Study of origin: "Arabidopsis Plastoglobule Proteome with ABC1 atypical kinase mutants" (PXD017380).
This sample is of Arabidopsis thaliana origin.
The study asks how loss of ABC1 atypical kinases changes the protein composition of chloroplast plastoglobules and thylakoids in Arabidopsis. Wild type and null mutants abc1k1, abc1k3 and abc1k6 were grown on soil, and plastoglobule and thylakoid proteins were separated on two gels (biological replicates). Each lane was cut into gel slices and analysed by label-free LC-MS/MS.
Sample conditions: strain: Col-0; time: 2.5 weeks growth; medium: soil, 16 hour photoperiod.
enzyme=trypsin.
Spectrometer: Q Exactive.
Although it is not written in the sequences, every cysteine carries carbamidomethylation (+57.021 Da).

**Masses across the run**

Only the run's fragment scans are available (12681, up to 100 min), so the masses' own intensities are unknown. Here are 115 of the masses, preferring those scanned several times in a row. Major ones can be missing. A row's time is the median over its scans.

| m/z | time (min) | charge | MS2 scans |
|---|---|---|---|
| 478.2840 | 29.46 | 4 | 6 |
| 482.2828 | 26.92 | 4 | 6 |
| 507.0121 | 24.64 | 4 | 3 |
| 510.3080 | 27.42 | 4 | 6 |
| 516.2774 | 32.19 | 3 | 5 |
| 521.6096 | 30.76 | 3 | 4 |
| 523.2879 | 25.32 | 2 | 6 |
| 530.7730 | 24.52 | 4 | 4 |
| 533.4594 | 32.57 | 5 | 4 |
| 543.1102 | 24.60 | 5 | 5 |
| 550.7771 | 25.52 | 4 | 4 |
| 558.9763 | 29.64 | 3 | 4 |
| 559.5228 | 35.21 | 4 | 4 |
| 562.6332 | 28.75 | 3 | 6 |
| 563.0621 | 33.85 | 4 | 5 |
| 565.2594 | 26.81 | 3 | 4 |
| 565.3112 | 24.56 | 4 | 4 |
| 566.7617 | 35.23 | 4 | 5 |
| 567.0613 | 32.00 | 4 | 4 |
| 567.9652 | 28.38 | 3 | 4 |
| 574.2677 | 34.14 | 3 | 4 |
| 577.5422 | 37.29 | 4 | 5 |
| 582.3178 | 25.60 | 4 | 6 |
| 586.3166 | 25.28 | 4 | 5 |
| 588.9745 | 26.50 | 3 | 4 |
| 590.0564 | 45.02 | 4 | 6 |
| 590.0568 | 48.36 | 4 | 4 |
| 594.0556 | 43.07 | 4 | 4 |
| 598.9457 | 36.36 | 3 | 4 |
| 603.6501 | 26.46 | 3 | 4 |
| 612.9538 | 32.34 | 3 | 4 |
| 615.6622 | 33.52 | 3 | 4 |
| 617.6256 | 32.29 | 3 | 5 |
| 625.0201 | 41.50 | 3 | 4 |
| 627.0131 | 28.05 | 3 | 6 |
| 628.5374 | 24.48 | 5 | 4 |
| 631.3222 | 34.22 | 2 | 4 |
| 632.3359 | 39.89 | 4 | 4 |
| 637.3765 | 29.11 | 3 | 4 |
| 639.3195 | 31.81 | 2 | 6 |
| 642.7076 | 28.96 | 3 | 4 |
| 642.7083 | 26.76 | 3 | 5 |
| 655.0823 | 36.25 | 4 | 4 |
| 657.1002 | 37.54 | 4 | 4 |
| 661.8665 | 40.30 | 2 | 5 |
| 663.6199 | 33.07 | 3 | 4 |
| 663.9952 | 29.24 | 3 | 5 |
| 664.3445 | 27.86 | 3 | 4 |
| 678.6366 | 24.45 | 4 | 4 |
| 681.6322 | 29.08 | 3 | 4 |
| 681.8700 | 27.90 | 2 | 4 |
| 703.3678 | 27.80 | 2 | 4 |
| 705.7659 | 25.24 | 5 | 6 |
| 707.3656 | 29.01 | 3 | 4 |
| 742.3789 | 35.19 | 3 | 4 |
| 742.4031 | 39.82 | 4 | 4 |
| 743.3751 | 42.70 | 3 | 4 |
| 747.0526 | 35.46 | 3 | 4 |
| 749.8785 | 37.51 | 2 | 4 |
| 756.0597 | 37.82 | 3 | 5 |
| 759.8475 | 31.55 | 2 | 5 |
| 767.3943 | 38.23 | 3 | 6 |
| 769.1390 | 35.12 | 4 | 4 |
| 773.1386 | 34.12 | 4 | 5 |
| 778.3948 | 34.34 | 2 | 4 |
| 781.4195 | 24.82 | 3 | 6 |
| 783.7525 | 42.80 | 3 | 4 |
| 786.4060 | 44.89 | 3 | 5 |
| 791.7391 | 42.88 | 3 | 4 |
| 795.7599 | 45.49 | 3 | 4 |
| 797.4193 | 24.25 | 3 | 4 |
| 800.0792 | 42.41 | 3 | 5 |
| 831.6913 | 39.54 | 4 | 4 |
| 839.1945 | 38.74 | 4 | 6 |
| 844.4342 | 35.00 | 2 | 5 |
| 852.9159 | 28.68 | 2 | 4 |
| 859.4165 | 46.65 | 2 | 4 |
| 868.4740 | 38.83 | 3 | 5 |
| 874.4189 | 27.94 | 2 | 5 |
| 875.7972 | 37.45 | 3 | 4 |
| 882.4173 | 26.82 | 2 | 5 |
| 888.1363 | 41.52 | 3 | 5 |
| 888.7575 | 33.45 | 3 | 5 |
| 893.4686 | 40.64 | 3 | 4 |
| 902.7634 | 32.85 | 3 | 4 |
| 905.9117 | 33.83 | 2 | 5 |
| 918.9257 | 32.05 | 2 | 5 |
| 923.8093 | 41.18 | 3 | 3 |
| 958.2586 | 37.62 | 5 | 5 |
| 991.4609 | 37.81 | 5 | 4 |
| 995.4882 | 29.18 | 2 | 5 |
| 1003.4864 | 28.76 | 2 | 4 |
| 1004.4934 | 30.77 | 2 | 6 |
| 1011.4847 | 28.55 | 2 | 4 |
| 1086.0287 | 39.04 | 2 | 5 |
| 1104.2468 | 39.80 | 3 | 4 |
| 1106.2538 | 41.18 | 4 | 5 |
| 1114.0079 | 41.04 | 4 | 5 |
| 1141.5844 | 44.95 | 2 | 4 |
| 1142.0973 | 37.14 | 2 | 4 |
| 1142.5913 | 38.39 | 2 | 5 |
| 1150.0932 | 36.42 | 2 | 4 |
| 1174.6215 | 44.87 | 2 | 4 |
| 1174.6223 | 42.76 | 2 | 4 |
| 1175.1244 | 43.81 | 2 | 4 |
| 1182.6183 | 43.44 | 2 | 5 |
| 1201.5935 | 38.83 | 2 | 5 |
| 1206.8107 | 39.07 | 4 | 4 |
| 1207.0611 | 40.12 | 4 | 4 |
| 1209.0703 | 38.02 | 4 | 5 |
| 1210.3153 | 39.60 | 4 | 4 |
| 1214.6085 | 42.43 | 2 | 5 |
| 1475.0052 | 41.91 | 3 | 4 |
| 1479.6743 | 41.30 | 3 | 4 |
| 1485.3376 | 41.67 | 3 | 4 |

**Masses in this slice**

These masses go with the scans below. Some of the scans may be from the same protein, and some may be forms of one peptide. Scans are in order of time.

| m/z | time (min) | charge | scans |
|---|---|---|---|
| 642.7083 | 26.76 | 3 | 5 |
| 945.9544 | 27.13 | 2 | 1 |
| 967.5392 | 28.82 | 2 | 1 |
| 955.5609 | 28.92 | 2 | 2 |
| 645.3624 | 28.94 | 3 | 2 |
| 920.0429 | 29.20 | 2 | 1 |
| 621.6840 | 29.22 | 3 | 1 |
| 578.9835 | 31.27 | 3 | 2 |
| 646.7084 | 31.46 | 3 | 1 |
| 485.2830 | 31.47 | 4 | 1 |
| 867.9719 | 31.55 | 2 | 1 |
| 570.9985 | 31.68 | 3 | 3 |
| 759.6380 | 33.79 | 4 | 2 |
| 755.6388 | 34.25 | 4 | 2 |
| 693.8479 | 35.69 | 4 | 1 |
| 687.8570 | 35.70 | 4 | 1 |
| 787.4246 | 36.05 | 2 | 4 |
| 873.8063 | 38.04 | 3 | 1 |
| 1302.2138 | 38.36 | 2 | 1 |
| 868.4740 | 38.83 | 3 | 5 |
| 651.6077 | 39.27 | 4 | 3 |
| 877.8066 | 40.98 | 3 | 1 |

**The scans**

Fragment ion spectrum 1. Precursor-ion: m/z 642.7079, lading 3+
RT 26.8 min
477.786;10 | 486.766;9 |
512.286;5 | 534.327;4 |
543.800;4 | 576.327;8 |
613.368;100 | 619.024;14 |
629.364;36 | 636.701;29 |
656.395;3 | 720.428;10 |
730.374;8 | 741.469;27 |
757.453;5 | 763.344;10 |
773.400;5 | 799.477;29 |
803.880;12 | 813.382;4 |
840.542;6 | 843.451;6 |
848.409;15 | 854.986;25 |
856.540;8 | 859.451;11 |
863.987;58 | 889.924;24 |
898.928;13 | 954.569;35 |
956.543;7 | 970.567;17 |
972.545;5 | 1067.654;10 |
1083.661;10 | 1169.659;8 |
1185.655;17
Labelled peaks: no assignments
Top hit: unidentified

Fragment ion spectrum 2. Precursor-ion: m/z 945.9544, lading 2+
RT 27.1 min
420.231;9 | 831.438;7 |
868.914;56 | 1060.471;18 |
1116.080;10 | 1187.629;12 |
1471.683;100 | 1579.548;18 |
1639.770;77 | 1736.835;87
Labelled peaks:
1060.471: y10
1471.683: y15
1639.770: y17
1736.835: y18
868.914: y18(2+)
420.231: b5
831.438: b10
Top hit: GPPPAPSGGLPGTDNSDQAR (low, 60%)

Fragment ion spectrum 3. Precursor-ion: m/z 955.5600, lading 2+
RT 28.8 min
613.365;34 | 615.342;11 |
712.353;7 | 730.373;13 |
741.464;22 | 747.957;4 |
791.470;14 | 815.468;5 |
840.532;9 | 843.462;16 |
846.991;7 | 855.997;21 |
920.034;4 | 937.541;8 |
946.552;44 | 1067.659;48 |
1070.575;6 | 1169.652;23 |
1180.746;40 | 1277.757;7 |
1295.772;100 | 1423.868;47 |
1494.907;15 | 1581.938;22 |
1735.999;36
Labelled peaks:
613.365: y5
741.464: y6
840.532: y7
1067.659: y9
1180.746: y10
1295.772: y11
1423.868: y12
1494.907: y13
747.957: y13(2+)
1581.938: y14
791.470: y14(2+)
855.997: y15(2+)
920.034: y16(2+)
615.342: b6
730.373: b7
843.462: b8
1070.575: b10
1169.652: b11
1735.999: b16
937.541: y8-NH3
1277.757: y11-H2O
846.991: y15-H2O(2+)
815.468: a8
946.552: precursor-H2O(2+)
Top hit: AKESAKDIINVKPLIDR (very high, 99%)

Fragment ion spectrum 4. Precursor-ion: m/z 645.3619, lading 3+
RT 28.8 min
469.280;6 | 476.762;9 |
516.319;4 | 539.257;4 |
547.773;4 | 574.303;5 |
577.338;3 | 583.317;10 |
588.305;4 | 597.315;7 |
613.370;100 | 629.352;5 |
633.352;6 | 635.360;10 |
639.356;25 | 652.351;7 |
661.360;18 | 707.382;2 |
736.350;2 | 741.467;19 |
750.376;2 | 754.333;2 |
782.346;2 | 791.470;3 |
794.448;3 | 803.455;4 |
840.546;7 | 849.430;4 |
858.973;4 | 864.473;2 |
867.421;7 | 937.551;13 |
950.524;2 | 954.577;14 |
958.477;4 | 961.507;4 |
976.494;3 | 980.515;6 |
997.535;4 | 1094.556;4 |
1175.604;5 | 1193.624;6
Compared with scan 3, this peptide measures about 23.96 Da heavier. Recurring here: scan 3's y5, y6 and y7. Moved by the same mass, divided by the ion's charge: that scan's b7 to 754.333, b8 to 867.421, b10 to 1094.556, b11 to 1193.624, y14(2+) to 803.455.
Labelled peaks:
516.319: y4
613.370: y5
741.467: y6
840.546: y7
954.577: y8
803.455: y14(2+)
754.333: b7
867.421: b8
980.515: b9
1094.556: b10
547.773: b10(2+)
1193.624: b11
597.315: b11(2+)
661.360: b12(2+)
937.551: y8-NH3
469.280: y8-NH3(2+)
794.448: y14-H2O(2+)
858.973: y15-H2O(2+)
539.257: b10-NH3(2+)
1175.604: b11-H2O
588.305: b11-H2O(2+)
652.351: b12-H2O(2+)
639.356: precursor-H2O(3+)
Top hit: AKESAKDIINVKPLIDR with an aluminium ion in place of three protons (+23.958 Da); the site is not settled (high, 90%)

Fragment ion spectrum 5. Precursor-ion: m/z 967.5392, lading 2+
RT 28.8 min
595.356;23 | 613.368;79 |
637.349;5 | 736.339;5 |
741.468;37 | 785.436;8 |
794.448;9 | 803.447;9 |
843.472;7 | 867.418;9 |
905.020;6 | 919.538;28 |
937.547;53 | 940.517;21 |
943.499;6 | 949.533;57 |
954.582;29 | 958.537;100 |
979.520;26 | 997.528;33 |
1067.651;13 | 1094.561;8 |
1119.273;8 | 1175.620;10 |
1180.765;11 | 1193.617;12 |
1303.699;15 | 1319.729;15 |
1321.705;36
Labelled peaks:
613.368: y5
741.468: y6
954.582: y8
1067.651: y9
1319.729: y11
803.447: y14(2+)
867.418: b8
1094.561: b10
1193.617: b11
1321.705: b12
595.356: y5-H2O
937.547: y8-NH3
794.448: y14-H2O(2+)
1175.620: b11-H2O
1303.699: b12-H2O
958.537: precursor-H2O(2+)
Top hit: AKESAKDIINVKPLIDR with an aluminium ion in place of three protons (+23.958 Da) (unlocalised) (low, 40%)

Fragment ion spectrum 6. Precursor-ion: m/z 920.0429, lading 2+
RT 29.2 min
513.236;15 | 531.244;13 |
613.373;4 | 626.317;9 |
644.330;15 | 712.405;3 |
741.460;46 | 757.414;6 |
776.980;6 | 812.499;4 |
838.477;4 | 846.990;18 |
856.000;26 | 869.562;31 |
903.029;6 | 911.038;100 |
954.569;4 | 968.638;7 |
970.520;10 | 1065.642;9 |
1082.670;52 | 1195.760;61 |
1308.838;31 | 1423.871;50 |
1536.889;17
Labelled peaks:
741.460: y6
869.562: y7
968.638: y8
1082.670: y9
1195.760: y10
1308.838: y11
1423.871: y12
531.244: b5
644.330: b6
757.414: b7
970.520: b9
1536.889: b14
846.990: b15(2+)
1065.642: y9-NH3
513.236: b5-H2O
626.317: b6-H2O
838.477: b15-NH3(2+)
911.038: precursor-H2O(2+)
Top hit: ESAKDIINVKPLIDRK (very high, 99%)

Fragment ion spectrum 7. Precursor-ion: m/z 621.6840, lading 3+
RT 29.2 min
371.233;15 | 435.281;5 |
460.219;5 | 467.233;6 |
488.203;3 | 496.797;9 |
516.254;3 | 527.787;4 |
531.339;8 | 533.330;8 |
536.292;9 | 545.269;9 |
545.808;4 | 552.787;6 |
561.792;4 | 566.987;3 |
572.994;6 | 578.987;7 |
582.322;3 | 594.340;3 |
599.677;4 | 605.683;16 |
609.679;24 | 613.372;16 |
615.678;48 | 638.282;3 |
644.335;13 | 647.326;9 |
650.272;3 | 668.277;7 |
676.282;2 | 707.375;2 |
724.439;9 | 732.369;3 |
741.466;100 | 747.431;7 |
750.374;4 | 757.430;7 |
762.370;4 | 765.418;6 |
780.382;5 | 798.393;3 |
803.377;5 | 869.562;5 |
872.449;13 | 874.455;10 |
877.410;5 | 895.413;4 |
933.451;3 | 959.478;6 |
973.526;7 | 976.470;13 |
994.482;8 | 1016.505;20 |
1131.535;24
Labelled peaks:
741.466: y6
371.233: y6(2+)
869.562: y7
435.281: y7(2+)
668.277: b6
895.413: b8
994.482: b9
561.792: b10(2+)
724.439: y6-NH3
533.330: y9-NH3(2+)
650.272: b6-H2O
877.410: b8-H2O
976.470: b9-H2O
552.787: b10-H2O(2+)
615.678: precursor-H2O(3+)
Top hit: ESAKDIINVKPLIDRK, carrying an aluminium ion in place of three protons (+23.958 Da) at an undetermined site (low, 40%)

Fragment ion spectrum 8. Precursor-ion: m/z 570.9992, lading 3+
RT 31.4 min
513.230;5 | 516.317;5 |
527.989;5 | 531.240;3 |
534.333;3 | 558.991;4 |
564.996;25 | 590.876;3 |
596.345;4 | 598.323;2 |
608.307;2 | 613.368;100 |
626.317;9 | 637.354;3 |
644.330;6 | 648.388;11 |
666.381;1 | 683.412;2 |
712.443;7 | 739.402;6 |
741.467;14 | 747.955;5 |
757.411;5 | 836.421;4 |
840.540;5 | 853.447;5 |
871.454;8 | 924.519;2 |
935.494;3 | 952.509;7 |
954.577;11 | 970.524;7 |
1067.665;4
Compared with scan 6, this peptide measures about 128.10 Da lighter. Shared peaks include scan 6's b5, b6, b7 and b9. Shifted by that mass: scan 6's y6 to 613.368 (y5 here), y7 to 741.467 (y6 here), y8 to 840.540 (y7 here), y9 to 954.577 (y8 here), y10 to 1067.665 (y9 here).
Labelled peaks:
516.317: y4
613.368: y5
741.467: y6
840.540: y7
954.577: y8
1067.665: y9
534.333: y9(2+)
590.876: y10(2+)
648.388: y11(2+)
712.443: y12(2+)
747.955: y13(2+)
531.240: b5
644.330: b6
757.411: b7
871.454: b8
970.524: b9
596.345: y5-NH3
513.230: b5-H2O
626.317: b6-H2O
739.402: b7-H2O
853.447: b8-H2O
952.509: b9-H2O
564.996: precursor-H2O(3+)
Top hit: ESAKDIINVKPLIDR (very high, 99%)

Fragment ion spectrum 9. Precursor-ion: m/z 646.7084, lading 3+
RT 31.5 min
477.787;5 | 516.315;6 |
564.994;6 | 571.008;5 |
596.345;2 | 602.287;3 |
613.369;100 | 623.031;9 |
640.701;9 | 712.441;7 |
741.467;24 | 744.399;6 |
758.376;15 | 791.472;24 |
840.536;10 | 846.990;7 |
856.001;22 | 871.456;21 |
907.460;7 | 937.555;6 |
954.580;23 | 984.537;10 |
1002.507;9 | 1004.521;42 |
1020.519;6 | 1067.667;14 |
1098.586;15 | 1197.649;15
Labelled peaks:
516.315: y4
613.369: y5
741.467: y6
840.536: y7
954.580: y8
477.787: y8(2+)
1067.667: y9
712.441: y12(2+)
791.472: y14(2+)
856.001: y15(2+)
758.376: b7
871.456: b8
984.537: b9
1098.586: b10
1197.649: b11
596.345: y5-NH3
937.555: y8-NH3
846.990: y15-H2O(2+)
640.701: precursor-H2O(3+)
Top hit: [Formyl]-AKESAKDIINVKPLIDR (low, 45%); AK[Formyl]ESAKDIINVKPLIDR (low, 40%)
The fragments leave the site open.

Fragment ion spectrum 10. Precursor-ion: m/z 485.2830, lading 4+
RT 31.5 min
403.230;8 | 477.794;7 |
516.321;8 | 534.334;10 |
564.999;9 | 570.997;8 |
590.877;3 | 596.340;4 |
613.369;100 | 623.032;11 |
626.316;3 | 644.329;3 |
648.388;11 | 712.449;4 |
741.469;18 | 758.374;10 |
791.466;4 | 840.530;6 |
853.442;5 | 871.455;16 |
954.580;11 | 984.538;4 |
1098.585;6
Labelled peaks:
403.230: y3
516.321: y4
613.369: y5
741.469: y6
840.530: y7
954.580: y8
477.794: y8(2+)
534.334: y9(2+)
590.877: y10(2+)
648.388: y11(2+)
712.449: y12(2+)
791.466: y14(2+)
570.997: y15(3+)
758.374: b7
871.455: b8
984.538: b9
1098.585: b10
596.340: y5-NH3
626.316: b6-NH3
853.442: b8-H2O
Top hit: [Formyl]-AKESAKDIINVKPLIDR (very low, 35%); AK[Formyl]ESAKDIINVKPLIDR (very low, 25%); AKESAK[Formyl]DIINVKPLIDR (very low, 20%); AKES[Formyl]AKDIINVKPLIDR (very low, 10%)
The fragments leave the site open.

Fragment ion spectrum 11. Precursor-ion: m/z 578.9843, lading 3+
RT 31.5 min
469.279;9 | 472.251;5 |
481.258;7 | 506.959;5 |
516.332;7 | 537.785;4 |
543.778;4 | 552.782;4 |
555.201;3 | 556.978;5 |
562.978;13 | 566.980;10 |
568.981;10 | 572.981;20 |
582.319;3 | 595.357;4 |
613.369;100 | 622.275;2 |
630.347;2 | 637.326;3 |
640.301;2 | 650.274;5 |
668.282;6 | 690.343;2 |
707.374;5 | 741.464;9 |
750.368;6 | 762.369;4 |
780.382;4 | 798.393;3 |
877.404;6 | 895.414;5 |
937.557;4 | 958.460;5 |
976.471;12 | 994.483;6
Labelled peaks:
613.369: y5
741.464: y6
555.201: b5
668.282: b6
895.414: b8
994.483: b9
595.357: y5-H2O
937.557: y8-NH3
469.279: y8-NH3(2+)
650.274: b6-H2O
877.404: b8-H2O
976.471: b9-H2O
552.782: b10-H2O(2+)
572.981: precursor-H2O(3+)
Top hit: ESAKDIINVKPLIDR plus an aluminium ion in place of three protons (+23.958 Da), site not determined (low, 40%)

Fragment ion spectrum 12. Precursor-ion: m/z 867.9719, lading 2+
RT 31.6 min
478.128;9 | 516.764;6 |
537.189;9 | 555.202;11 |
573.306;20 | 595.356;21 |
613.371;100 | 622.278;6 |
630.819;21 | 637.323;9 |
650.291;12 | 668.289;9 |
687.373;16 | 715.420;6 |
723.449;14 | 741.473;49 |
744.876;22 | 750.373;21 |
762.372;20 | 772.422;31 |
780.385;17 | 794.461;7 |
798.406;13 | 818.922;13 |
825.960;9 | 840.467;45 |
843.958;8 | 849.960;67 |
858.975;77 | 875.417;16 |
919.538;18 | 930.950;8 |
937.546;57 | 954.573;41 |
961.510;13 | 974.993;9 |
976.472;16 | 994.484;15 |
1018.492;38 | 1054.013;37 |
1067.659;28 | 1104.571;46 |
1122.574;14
Labelled peaks:
613.371: y5
741.473: y6
954.573: y8
1067.659: y9
555.202: b5
668.289: b6
994.484: b9
1122.574: b10
595.356: y5-H2O
723.449: y6-H2O
937.546: y8-NH3
537.189: b5-H2O
976.472: b9-H2O
1104.571: b10-H2O
858.975: precursor-H2O(2+)
Top hit: ESAKDIINVKPLIDR + an aluminium ion in place of three protons (+23.958 Da) (site open) (low, 40%)

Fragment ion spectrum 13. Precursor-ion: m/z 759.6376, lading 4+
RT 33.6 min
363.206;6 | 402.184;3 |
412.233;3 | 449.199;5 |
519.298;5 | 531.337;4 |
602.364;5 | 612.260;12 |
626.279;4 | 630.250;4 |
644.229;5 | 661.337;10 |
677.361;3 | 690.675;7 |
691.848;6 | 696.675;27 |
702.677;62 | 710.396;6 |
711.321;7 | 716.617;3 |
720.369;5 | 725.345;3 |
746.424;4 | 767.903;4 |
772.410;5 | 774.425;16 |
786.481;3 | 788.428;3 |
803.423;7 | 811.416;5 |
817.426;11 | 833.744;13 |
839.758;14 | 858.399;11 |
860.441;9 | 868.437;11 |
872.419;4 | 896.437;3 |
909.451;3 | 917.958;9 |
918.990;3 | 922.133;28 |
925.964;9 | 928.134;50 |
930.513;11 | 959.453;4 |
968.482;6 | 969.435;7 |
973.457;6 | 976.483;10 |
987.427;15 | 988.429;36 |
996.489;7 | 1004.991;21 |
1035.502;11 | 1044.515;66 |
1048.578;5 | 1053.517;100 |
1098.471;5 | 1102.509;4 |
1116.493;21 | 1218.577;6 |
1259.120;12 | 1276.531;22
Labelled peaks: no assignments
Top hit: unidentified

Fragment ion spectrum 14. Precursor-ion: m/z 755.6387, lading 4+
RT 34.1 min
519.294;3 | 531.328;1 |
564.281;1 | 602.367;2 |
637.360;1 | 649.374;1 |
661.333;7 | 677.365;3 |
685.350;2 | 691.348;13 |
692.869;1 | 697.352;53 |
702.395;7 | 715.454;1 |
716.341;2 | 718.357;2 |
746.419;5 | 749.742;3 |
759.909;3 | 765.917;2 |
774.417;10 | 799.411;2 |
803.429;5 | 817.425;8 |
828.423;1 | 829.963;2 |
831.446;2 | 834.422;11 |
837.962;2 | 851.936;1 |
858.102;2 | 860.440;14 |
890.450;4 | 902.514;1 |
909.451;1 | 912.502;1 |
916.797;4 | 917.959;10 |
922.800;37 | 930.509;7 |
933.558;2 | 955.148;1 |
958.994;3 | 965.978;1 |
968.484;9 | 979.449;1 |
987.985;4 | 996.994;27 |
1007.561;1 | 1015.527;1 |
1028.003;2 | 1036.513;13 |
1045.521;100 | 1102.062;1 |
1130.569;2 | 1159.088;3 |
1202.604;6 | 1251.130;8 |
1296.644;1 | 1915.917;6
Labelled peaks:
531.328: y4
602.367: y5
715.454: y6
933.558: y8
702.395: y12(2+)
759.909: y13(2+)
803.429: y14(2+)
860.440: y15(2+)
917.959: y16(2+)
968.484: y17(2+)
996.994: y18(2+)
1045.521: y19(2+)
697.352: y19(3+)
1102.062: y20(2+)
1130.569: y21(2+)
1159.088: y22(2+)
1202.604: y23(2+)
1251.130: y24(2+)
834.422: y24(3+)
858.102: y25(3+)
890.450: y26(3+)
922.800: y27(3+)
955.148: y28(3+)
519.294: b6
817.425: b10
930.509: b11
851.936: y15-NH3(2+)
909.451: y16-NH3(2+)
987.985: y18-H2O(2+)
1036.513: y19-H2O(2+)
799.411: b10-H2O
912.502: b11-H2O
902.514: a11
Top hit: VGPPPAPSGGLPGTDNSDQARDFALALKDR (very high, 99%)

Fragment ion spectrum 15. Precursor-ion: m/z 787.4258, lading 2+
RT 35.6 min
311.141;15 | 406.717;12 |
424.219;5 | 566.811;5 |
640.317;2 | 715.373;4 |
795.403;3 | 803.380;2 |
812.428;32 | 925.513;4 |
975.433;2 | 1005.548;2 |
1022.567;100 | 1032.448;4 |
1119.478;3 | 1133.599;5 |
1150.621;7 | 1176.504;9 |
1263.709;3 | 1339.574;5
Labelled peaks:
715.373: y7
812.428: y8
406.717: y8(2+)
925.513: y9
1022.567: y10
1150.621: y11
1263.709: y12
311.141: b2
424.219: b3
795.403: y8-NH3
1005.548: y10-NH3
1133.599: y11-NH3
566.811: y11-H2O(2+)
Top hit: FYLQPLPPTEAAAR (high, 90%)

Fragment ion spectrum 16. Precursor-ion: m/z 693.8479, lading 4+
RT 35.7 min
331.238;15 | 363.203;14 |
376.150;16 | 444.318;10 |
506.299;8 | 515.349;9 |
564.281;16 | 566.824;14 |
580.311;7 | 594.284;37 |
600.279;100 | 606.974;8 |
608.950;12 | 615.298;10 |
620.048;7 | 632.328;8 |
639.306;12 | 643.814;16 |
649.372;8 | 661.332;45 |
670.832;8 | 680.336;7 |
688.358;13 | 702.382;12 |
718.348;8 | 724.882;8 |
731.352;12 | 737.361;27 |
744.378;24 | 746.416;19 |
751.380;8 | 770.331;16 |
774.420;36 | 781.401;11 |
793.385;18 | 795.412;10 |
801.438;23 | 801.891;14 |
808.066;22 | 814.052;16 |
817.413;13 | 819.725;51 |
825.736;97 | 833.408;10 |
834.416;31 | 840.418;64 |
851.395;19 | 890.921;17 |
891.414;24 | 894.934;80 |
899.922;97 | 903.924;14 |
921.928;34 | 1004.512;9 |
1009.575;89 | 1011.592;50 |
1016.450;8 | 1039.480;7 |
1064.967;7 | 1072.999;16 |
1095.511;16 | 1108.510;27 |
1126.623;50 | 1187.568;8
Labelled peaks:
331.238: y3
444.318: y4
515.349: y5
566.824: y10(2+)
724.882: y13(2+)
921.928: y17(2+)
808.066: y24(3+)
840.418: y25(3+)
817.413: b10
Top hit: VGPPPAPSGGLPGTDNSDQARDFALALK, carrying an aluminium ion in place of three protons (+23.958 Da) at an undetermined site (low, 40%)

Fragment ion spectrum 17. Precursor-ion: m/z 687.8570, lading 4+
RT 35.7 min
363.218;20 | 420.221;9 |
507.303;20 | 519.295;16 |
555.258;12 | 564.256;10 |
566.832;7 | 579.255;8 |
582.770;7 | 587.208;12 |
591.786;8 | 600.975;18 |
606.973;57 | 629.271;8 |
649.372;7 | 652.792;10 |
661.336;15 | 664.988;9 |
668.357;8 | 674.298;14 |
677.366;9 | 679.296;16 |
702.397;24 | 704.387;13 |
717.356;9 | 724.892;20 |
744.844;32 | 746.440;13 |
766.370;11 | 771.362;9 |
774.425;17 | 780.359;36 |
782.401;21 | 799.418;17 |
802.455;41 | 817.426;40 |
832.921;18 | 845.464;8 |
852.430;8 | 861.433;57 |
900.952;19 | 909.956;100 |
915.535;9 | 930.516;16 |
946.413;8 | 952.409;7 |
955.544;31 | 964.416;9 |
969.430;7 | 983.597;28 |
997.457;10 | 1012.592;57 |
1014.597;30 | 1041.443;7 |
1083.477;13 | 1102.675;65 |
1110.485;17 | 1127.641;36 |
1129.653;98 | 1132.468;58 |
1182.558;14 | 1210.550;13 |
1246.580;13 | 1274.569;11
Against scan 14, this peptide measures about 271.13 Da lighter. Shared peaks include scan 14's b6, b10 and b11. Shifted by that mass, divided by the ion's charge: scan 14's y12(2+) to 566.832 (y10(2+) here), y15(2+) to 724.892 (y13(2+) here), y16(2+) to 782.401 (y14(2+) here), y17(2+) to 832.921 (y15(2+) here), y18(2+) to 861.433 (y16(2+) here).
Labelled peaks:
566.832: y10(2+)
724.892: y13(2+)
782.401: y14(2+)
832.921: y15(2+)
861.433: y16(2+)
909.956: y17(2+)
606.973: y17(3+)
519.295: b6
817.426: b10
930.516: b11
915.535: y8-H2O
852.430: y16-H2O(2+)
900.952: y17-H2O(2+)
799.418: b10-H2O
Top hit: VGPPPAPSGGLPGTDNSDQARDFALALK (high, 90%)

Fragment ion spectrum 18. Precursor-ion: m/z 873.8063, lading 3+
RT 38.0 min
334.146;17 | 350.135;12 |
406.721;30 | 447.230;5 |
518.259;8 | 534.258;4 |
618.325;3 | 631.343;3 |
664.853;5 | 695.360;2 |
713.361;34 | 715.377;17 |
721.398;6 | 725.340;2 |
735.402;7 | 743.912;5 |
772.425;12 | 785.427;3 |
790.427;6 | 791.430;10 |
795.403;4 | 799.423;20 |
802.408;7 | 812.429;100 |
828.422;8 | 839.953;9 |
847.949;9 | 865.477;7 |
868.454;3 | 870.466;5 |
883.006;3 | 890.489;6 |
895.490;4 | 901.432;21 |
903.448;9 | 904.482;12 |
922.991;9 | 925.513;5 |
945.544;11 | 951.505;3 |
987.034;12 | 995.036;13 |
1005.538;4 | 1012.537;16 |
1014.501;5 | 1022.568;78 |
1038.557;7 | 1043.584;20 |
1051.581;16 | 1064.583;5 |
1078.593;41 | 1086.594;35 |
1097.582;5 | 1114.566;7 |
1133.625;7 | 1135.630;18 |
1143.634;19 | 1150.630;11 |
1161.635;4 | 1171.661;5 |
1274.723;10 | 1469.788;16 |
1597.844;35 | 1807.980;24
Labelled peaks: no assignments
Top hit: unidentified

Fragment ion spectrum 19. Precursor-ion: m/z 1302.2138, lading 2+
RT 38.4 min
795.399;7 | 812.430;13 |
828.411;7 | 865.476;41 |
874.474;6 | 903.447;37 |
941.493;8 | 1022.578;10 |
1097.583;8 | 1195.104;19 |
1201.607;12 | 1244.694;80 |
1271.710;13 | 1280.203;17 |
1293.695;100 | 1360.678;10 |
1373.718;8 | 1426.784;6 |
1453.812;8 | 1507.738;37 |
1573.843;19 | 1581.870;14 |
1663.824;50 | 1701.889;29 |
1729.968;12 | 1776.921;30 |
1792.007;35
Against scan 15, this peptide measures about 1029.58 Da heavier. The peaks in common include that scan's y8 and y10. Moved by the same mass: that scan's b3 to 1453.812 (b12 here).
Labelled peaks:
812.430: y8
1022.578: y10
1426.784: y13
1573.843: y14
1729.968: y15
865.476: y15(2+)
1244.694: y22(2+)
874.474: b8
1453.812: b12
1581.870: b13
1792.007: b15
795.399: y8-NH3
1293.695: precursor-NH3(2+)
Top hit: DFALALKDRFYLQPLPPTEAAAR (high, 90%)
Probable co-eluting peptide: SKPETGEVIGVFESLQPSDTDLGAK [z=2] - y9 903.447, y13 1360.678, b13 1373.718, y14 1507.738, y16 1663.824, b16 1701.889, y17 1776.921

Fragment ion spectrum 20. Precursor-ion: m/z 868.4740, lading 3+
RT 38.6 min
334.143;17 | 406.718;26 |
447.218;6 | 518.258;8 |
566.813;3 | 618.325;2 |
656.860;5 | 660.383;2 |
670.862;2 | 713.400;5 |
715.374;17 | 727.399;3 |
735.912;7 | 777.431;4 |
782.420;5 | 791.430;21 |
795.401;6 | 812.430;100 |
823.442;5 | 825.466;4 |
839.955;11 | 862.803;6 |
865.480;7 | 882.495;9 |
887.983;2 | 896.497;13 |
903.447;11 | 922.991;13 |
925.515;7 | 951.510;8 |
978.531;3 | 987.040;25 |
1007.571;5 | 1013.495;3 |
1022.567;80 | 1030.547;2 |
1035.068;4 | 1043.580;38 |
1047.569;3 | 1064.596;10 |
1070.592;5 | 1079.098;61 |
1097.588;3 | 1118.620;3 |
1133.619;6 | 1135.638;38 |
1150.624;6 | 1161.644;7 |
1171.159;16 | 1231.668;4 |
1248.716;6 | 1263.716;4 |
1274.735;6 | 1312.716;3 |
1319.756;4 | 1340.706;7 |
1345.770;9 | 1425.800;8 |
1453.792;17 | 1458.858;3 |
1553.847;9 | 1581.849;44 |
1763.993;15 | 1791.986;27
The same neutral mass as scan 19, in a different charge state and at about the same time. Recurring here: scan 19's b12, b13, b15, y8, y10 and y15(2+).
Labelled peaks:
618.325: y6
715.374: y7
812.430: y8
406.718: y8(2+)
925.515: y9
1022.567: y10
1150.624: y11
1263.716: y12
865.480: y15(2+)
922.991: y16(2+)
987.040: y17(2+)
1043.580: y18(2+)
1079.098: y19(2+)
1135.638: y20(2+)
1171.159: y21(2+)
334.143: b3
518.258: b5
1340.706: b11
670.862: b11(2+)
1453.792: b12
727.399: b12(2+)
1581.849: b13
791.430: b13(2+)
839.955: b14(2+)
1791.986: b15
896.497: b15(2+)
795.401: y8-NH3
566.813: y11-H2O(2+)
978.531: y17-NH3(2+)
1070.592: y19-NH3(2+)
782.420: b13-H2O(2+)
887.983: b15-NH3(2+)
1035.068: b18-H2O(2+)
1312.716: a11
1425.800: a12
1553.847: a13
1763.993: a15
862.803: precursor-NH3(3+)
Top hit: DFALALKDRFYLQPLPPTEAAAR (very high, 99%)

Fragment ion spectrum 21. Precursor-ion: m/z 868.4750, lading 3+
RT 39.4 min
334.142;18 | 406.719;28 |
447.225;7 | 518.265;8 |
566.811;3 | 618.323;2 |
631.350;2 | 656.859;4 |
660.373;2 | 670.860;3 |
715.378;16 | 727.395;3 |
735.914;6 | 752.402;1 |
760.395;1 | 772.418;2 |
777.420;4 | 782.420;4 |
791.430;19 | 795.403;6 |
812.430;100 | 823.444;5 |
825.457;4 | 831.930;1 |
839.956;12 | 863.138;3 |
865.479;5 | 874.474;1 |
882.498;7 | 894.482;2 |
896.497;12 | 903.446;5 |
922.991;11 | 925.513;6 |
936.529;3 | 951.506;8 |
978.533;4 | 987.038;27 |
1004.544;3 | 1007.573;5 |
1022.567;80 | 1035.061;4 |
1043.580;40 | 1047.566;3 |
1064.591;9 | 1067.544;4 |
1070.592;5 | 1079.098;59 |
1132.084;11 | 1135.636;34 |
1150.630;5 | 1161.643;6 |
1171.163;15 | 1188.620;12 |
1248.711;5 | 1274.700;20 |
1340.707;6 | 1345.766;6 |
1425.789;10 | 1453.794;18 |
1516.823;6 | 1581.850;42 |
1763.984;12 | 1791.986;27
The same precursor as scan 20. Recurring here: scan 20's y11, y15(2+), y16(2+), y17(2+), y18(2+), y19(2+), y20(2+) and y21(2+).
Labelled peaks:
618.323: y6
715.378: y7
812.430: y8
406.719: y8(2+)
925.513: y9
1022.567: y10
1150.630: y11
865.479: y15(2+)
922.991: y16(2+)
987.038: y17(2+)
1043.580: y18(2+)
1079.098: y19(2+)
1135.636: y20(2+)
1171.163: y21(2+)
334.142: b3
447.225: b4
518.265: b5
631.350: b6
874.474: b8
1340.707: b11
670.860: b11(2+)
1453.794: b12
727.395: b12(2+)
1581.850: b13
791.430: b13(2+)
839.956: b14(2+)
1791.986: b15
896.497: b15(2+)
795.403: y8-NH3
566.811: y11-H2O(2+)
978.533: y17-NH3(2+)
1070.592: y19-NH3(2+)
782.420: b13-H2O(2+)
1035.061: b18-H2O(2+)
1425.789: a12
1763.984: a15
Top hit: DFALALKDRFYLQPLPPTEAAAR (very high, 99%)

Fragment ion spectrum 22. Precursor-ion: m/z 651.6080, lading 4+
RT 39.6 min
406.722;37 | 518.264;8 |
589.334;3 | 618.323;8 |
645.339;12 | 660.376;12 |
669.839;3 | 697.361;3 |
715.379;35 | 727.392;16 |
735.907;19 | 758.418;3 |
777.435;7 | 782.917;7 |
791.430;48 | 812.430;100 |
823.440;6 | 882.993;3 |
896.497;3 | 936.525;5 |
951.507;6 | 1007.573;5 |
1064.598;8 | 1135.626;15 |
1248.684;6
The same neutral mass as scan 21, in a different charge state and at about the same time. Recurring here: scan 21's b5, b12(2+), b13(2+), b15(2+), y6, y7, y8 and y8(2+).
Labelled peaks:
618.323: y6
715.379: y7
812.430: y8
406.722: y8(2+)
518.264: b5
727.392: b12(2+)
791.430: b13(2+)
896.497: b15(2+)
697.361: y7-H2O
782.917: b13-NH3(2+)
Top hit: DFALALKDRFYLQPLPPTEAAAR (high, 90%)

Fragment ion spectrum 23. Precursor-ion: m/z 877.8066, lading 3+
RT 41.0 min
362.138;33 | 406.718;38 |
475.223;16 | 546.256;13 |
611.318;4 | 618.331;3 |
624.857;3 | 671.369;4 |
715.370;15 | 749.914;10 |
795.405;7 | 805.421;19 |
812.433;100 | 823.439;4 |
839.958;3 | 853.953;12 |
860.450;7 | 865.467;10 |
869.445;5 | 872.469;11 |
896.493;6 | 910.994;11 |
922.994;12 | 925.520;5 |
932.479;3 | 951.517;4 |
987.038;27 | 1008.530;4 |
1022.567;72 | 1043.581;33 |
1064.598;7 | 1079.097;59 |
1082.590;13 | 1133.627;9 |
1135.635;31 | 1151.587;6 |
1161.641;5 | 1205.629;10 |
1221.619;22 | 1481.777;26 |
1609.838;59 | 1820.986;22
Relative to scan 19, this peptide measures about 27.98 Da heavier. Shared peaks include that scan's y8, y10 and y15(2+). Shifted by that mass: that scan's b12 to 1481.777, b13 to 1609.838.
Labelled peaks:
618.331: y6
715.370: y7
812.433: y8
406.718: y8(2+)
925.520: y9
1022.567: y10
865.467: y15(2+)
922.994: y16(2+)
987.038: y17(2+)
1043.581: y18(2+)
1079.097: y19(2+)
1135.635: y20(2+)
362.138: b3
475.223: b4
546.256: b5
1205.629: b10
1481.777: b12
1609.838: b13
805.421: b13(2+)
853.953: b14(2+)
795.405: y8-NH3
Top hit: [Formyl]-DFALALKDRFYLQPLPPTEAAAR (high, 85%)

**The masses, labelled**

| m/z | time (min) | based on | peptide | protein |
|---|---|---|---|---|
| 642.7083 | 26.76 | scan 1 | not assigned | - |
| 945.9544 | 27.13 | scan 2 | GPPPAPSGGLPGTDNSDQAR (uncertain) | a variant or close relative of PSBQ1, if the peptide is right |
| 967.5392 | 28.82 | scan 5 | AKESAKDIINVKPLIDR and an aluminium ion in place of three protons (+23.958 Da), position not fixed by the fragments (only a guess) | PSBQ1, if the peptide is right |
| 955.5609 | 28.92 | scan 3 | AKESAKDIINVKPLIDR | PSBQ1 |
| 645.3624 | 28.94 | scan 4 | AKESAKDIINVKPLIDR + an aluminium ion in place of three protons (+23.958 Da) (site open) | PSBQ1 |
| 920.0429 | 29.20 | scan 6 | ESAKDIINVKPLIDRK | PSBQ1 |
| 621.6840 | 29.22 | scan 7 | ESAKDIINVKPLIDRK + an aluminium ion in place of three protons (+23.958 Da) (site open) (only a guess) | PSBQ1, if the peptide is right |
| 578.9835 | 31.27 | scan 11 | ESAKDIINVKPLIDR with an aluminium ion in place of three protons (+23.958 Da); the site is not settled (only a guess) | PSBQ1, if the peptide is right |
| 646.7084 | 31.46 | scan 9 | [Formyl]-AKESAKDIINVKPLIDR (site uncertain) | PSBQ1 |
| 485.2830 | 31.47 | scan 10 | [Formyl]-AKESAKDIINVKPLIDR (site uncertain) | PSBQ1 |
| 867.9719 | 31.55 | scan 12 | ESAKDIINVKPLIDR + an aluminium ion in place of three protons (+23.958 Da) (site open) (only a guess) | PSBQ1, if the peptide is right |
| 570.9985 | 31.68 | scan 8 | ESAKDIINVKPLIDR | PSBQ1 |
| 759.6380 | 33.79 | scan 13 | not assigned | - |
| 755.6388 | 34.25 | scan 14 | VGPPPAPSGGLPGTDNSDQARDFALALKDR | a variant or close relative of PSBQ1 |
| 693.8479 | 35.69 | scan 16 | VGPPPAPSGGLPGTDNSDQARDFALALK + an aluminium ion in place of three protons (+23.958 Da) (site open) (only a guess) | a variant or close relative of PSBQ1, if the peptide is right |
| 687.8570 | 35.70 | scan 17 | VGPPPAPSGGLPGTDNSDQARDFALALK | a variant or close relative of PSBQ1 |
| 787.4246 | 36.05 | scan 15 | FYLQPLPPTEAAAR | PSBQ1 |
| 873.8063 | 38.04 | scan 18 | not assigned | - |
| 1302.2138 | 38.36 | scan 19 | DFALALKDRFYLQPLPPTEAAAR | PSBQ1 |
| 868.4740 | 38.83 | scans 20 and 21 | DFALALKDRFYLQPLPPTEAAAR | PSBQ1 |
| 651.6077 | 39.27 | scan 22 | DFALALKDRFYLQPLPPTEAAAR | PSBQ1 |
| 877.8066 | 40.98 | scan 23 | [Formyl]-DFALALKDRFYLQPLPPTEAAAR | PSBQ1 |

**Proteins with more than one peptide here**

- Scans 3, 4, 6, 8, 9, 10, 14, 15, 17, 19, 20, 21, 22 and 23: 7 peptides of Oxygen-evolving enhancer protein 3-1, chloroplastic (PSBQ1, Q9XFT3) or of its close relatives. Scans 2, 5, 7, 11, 12 and 16 may belong here too.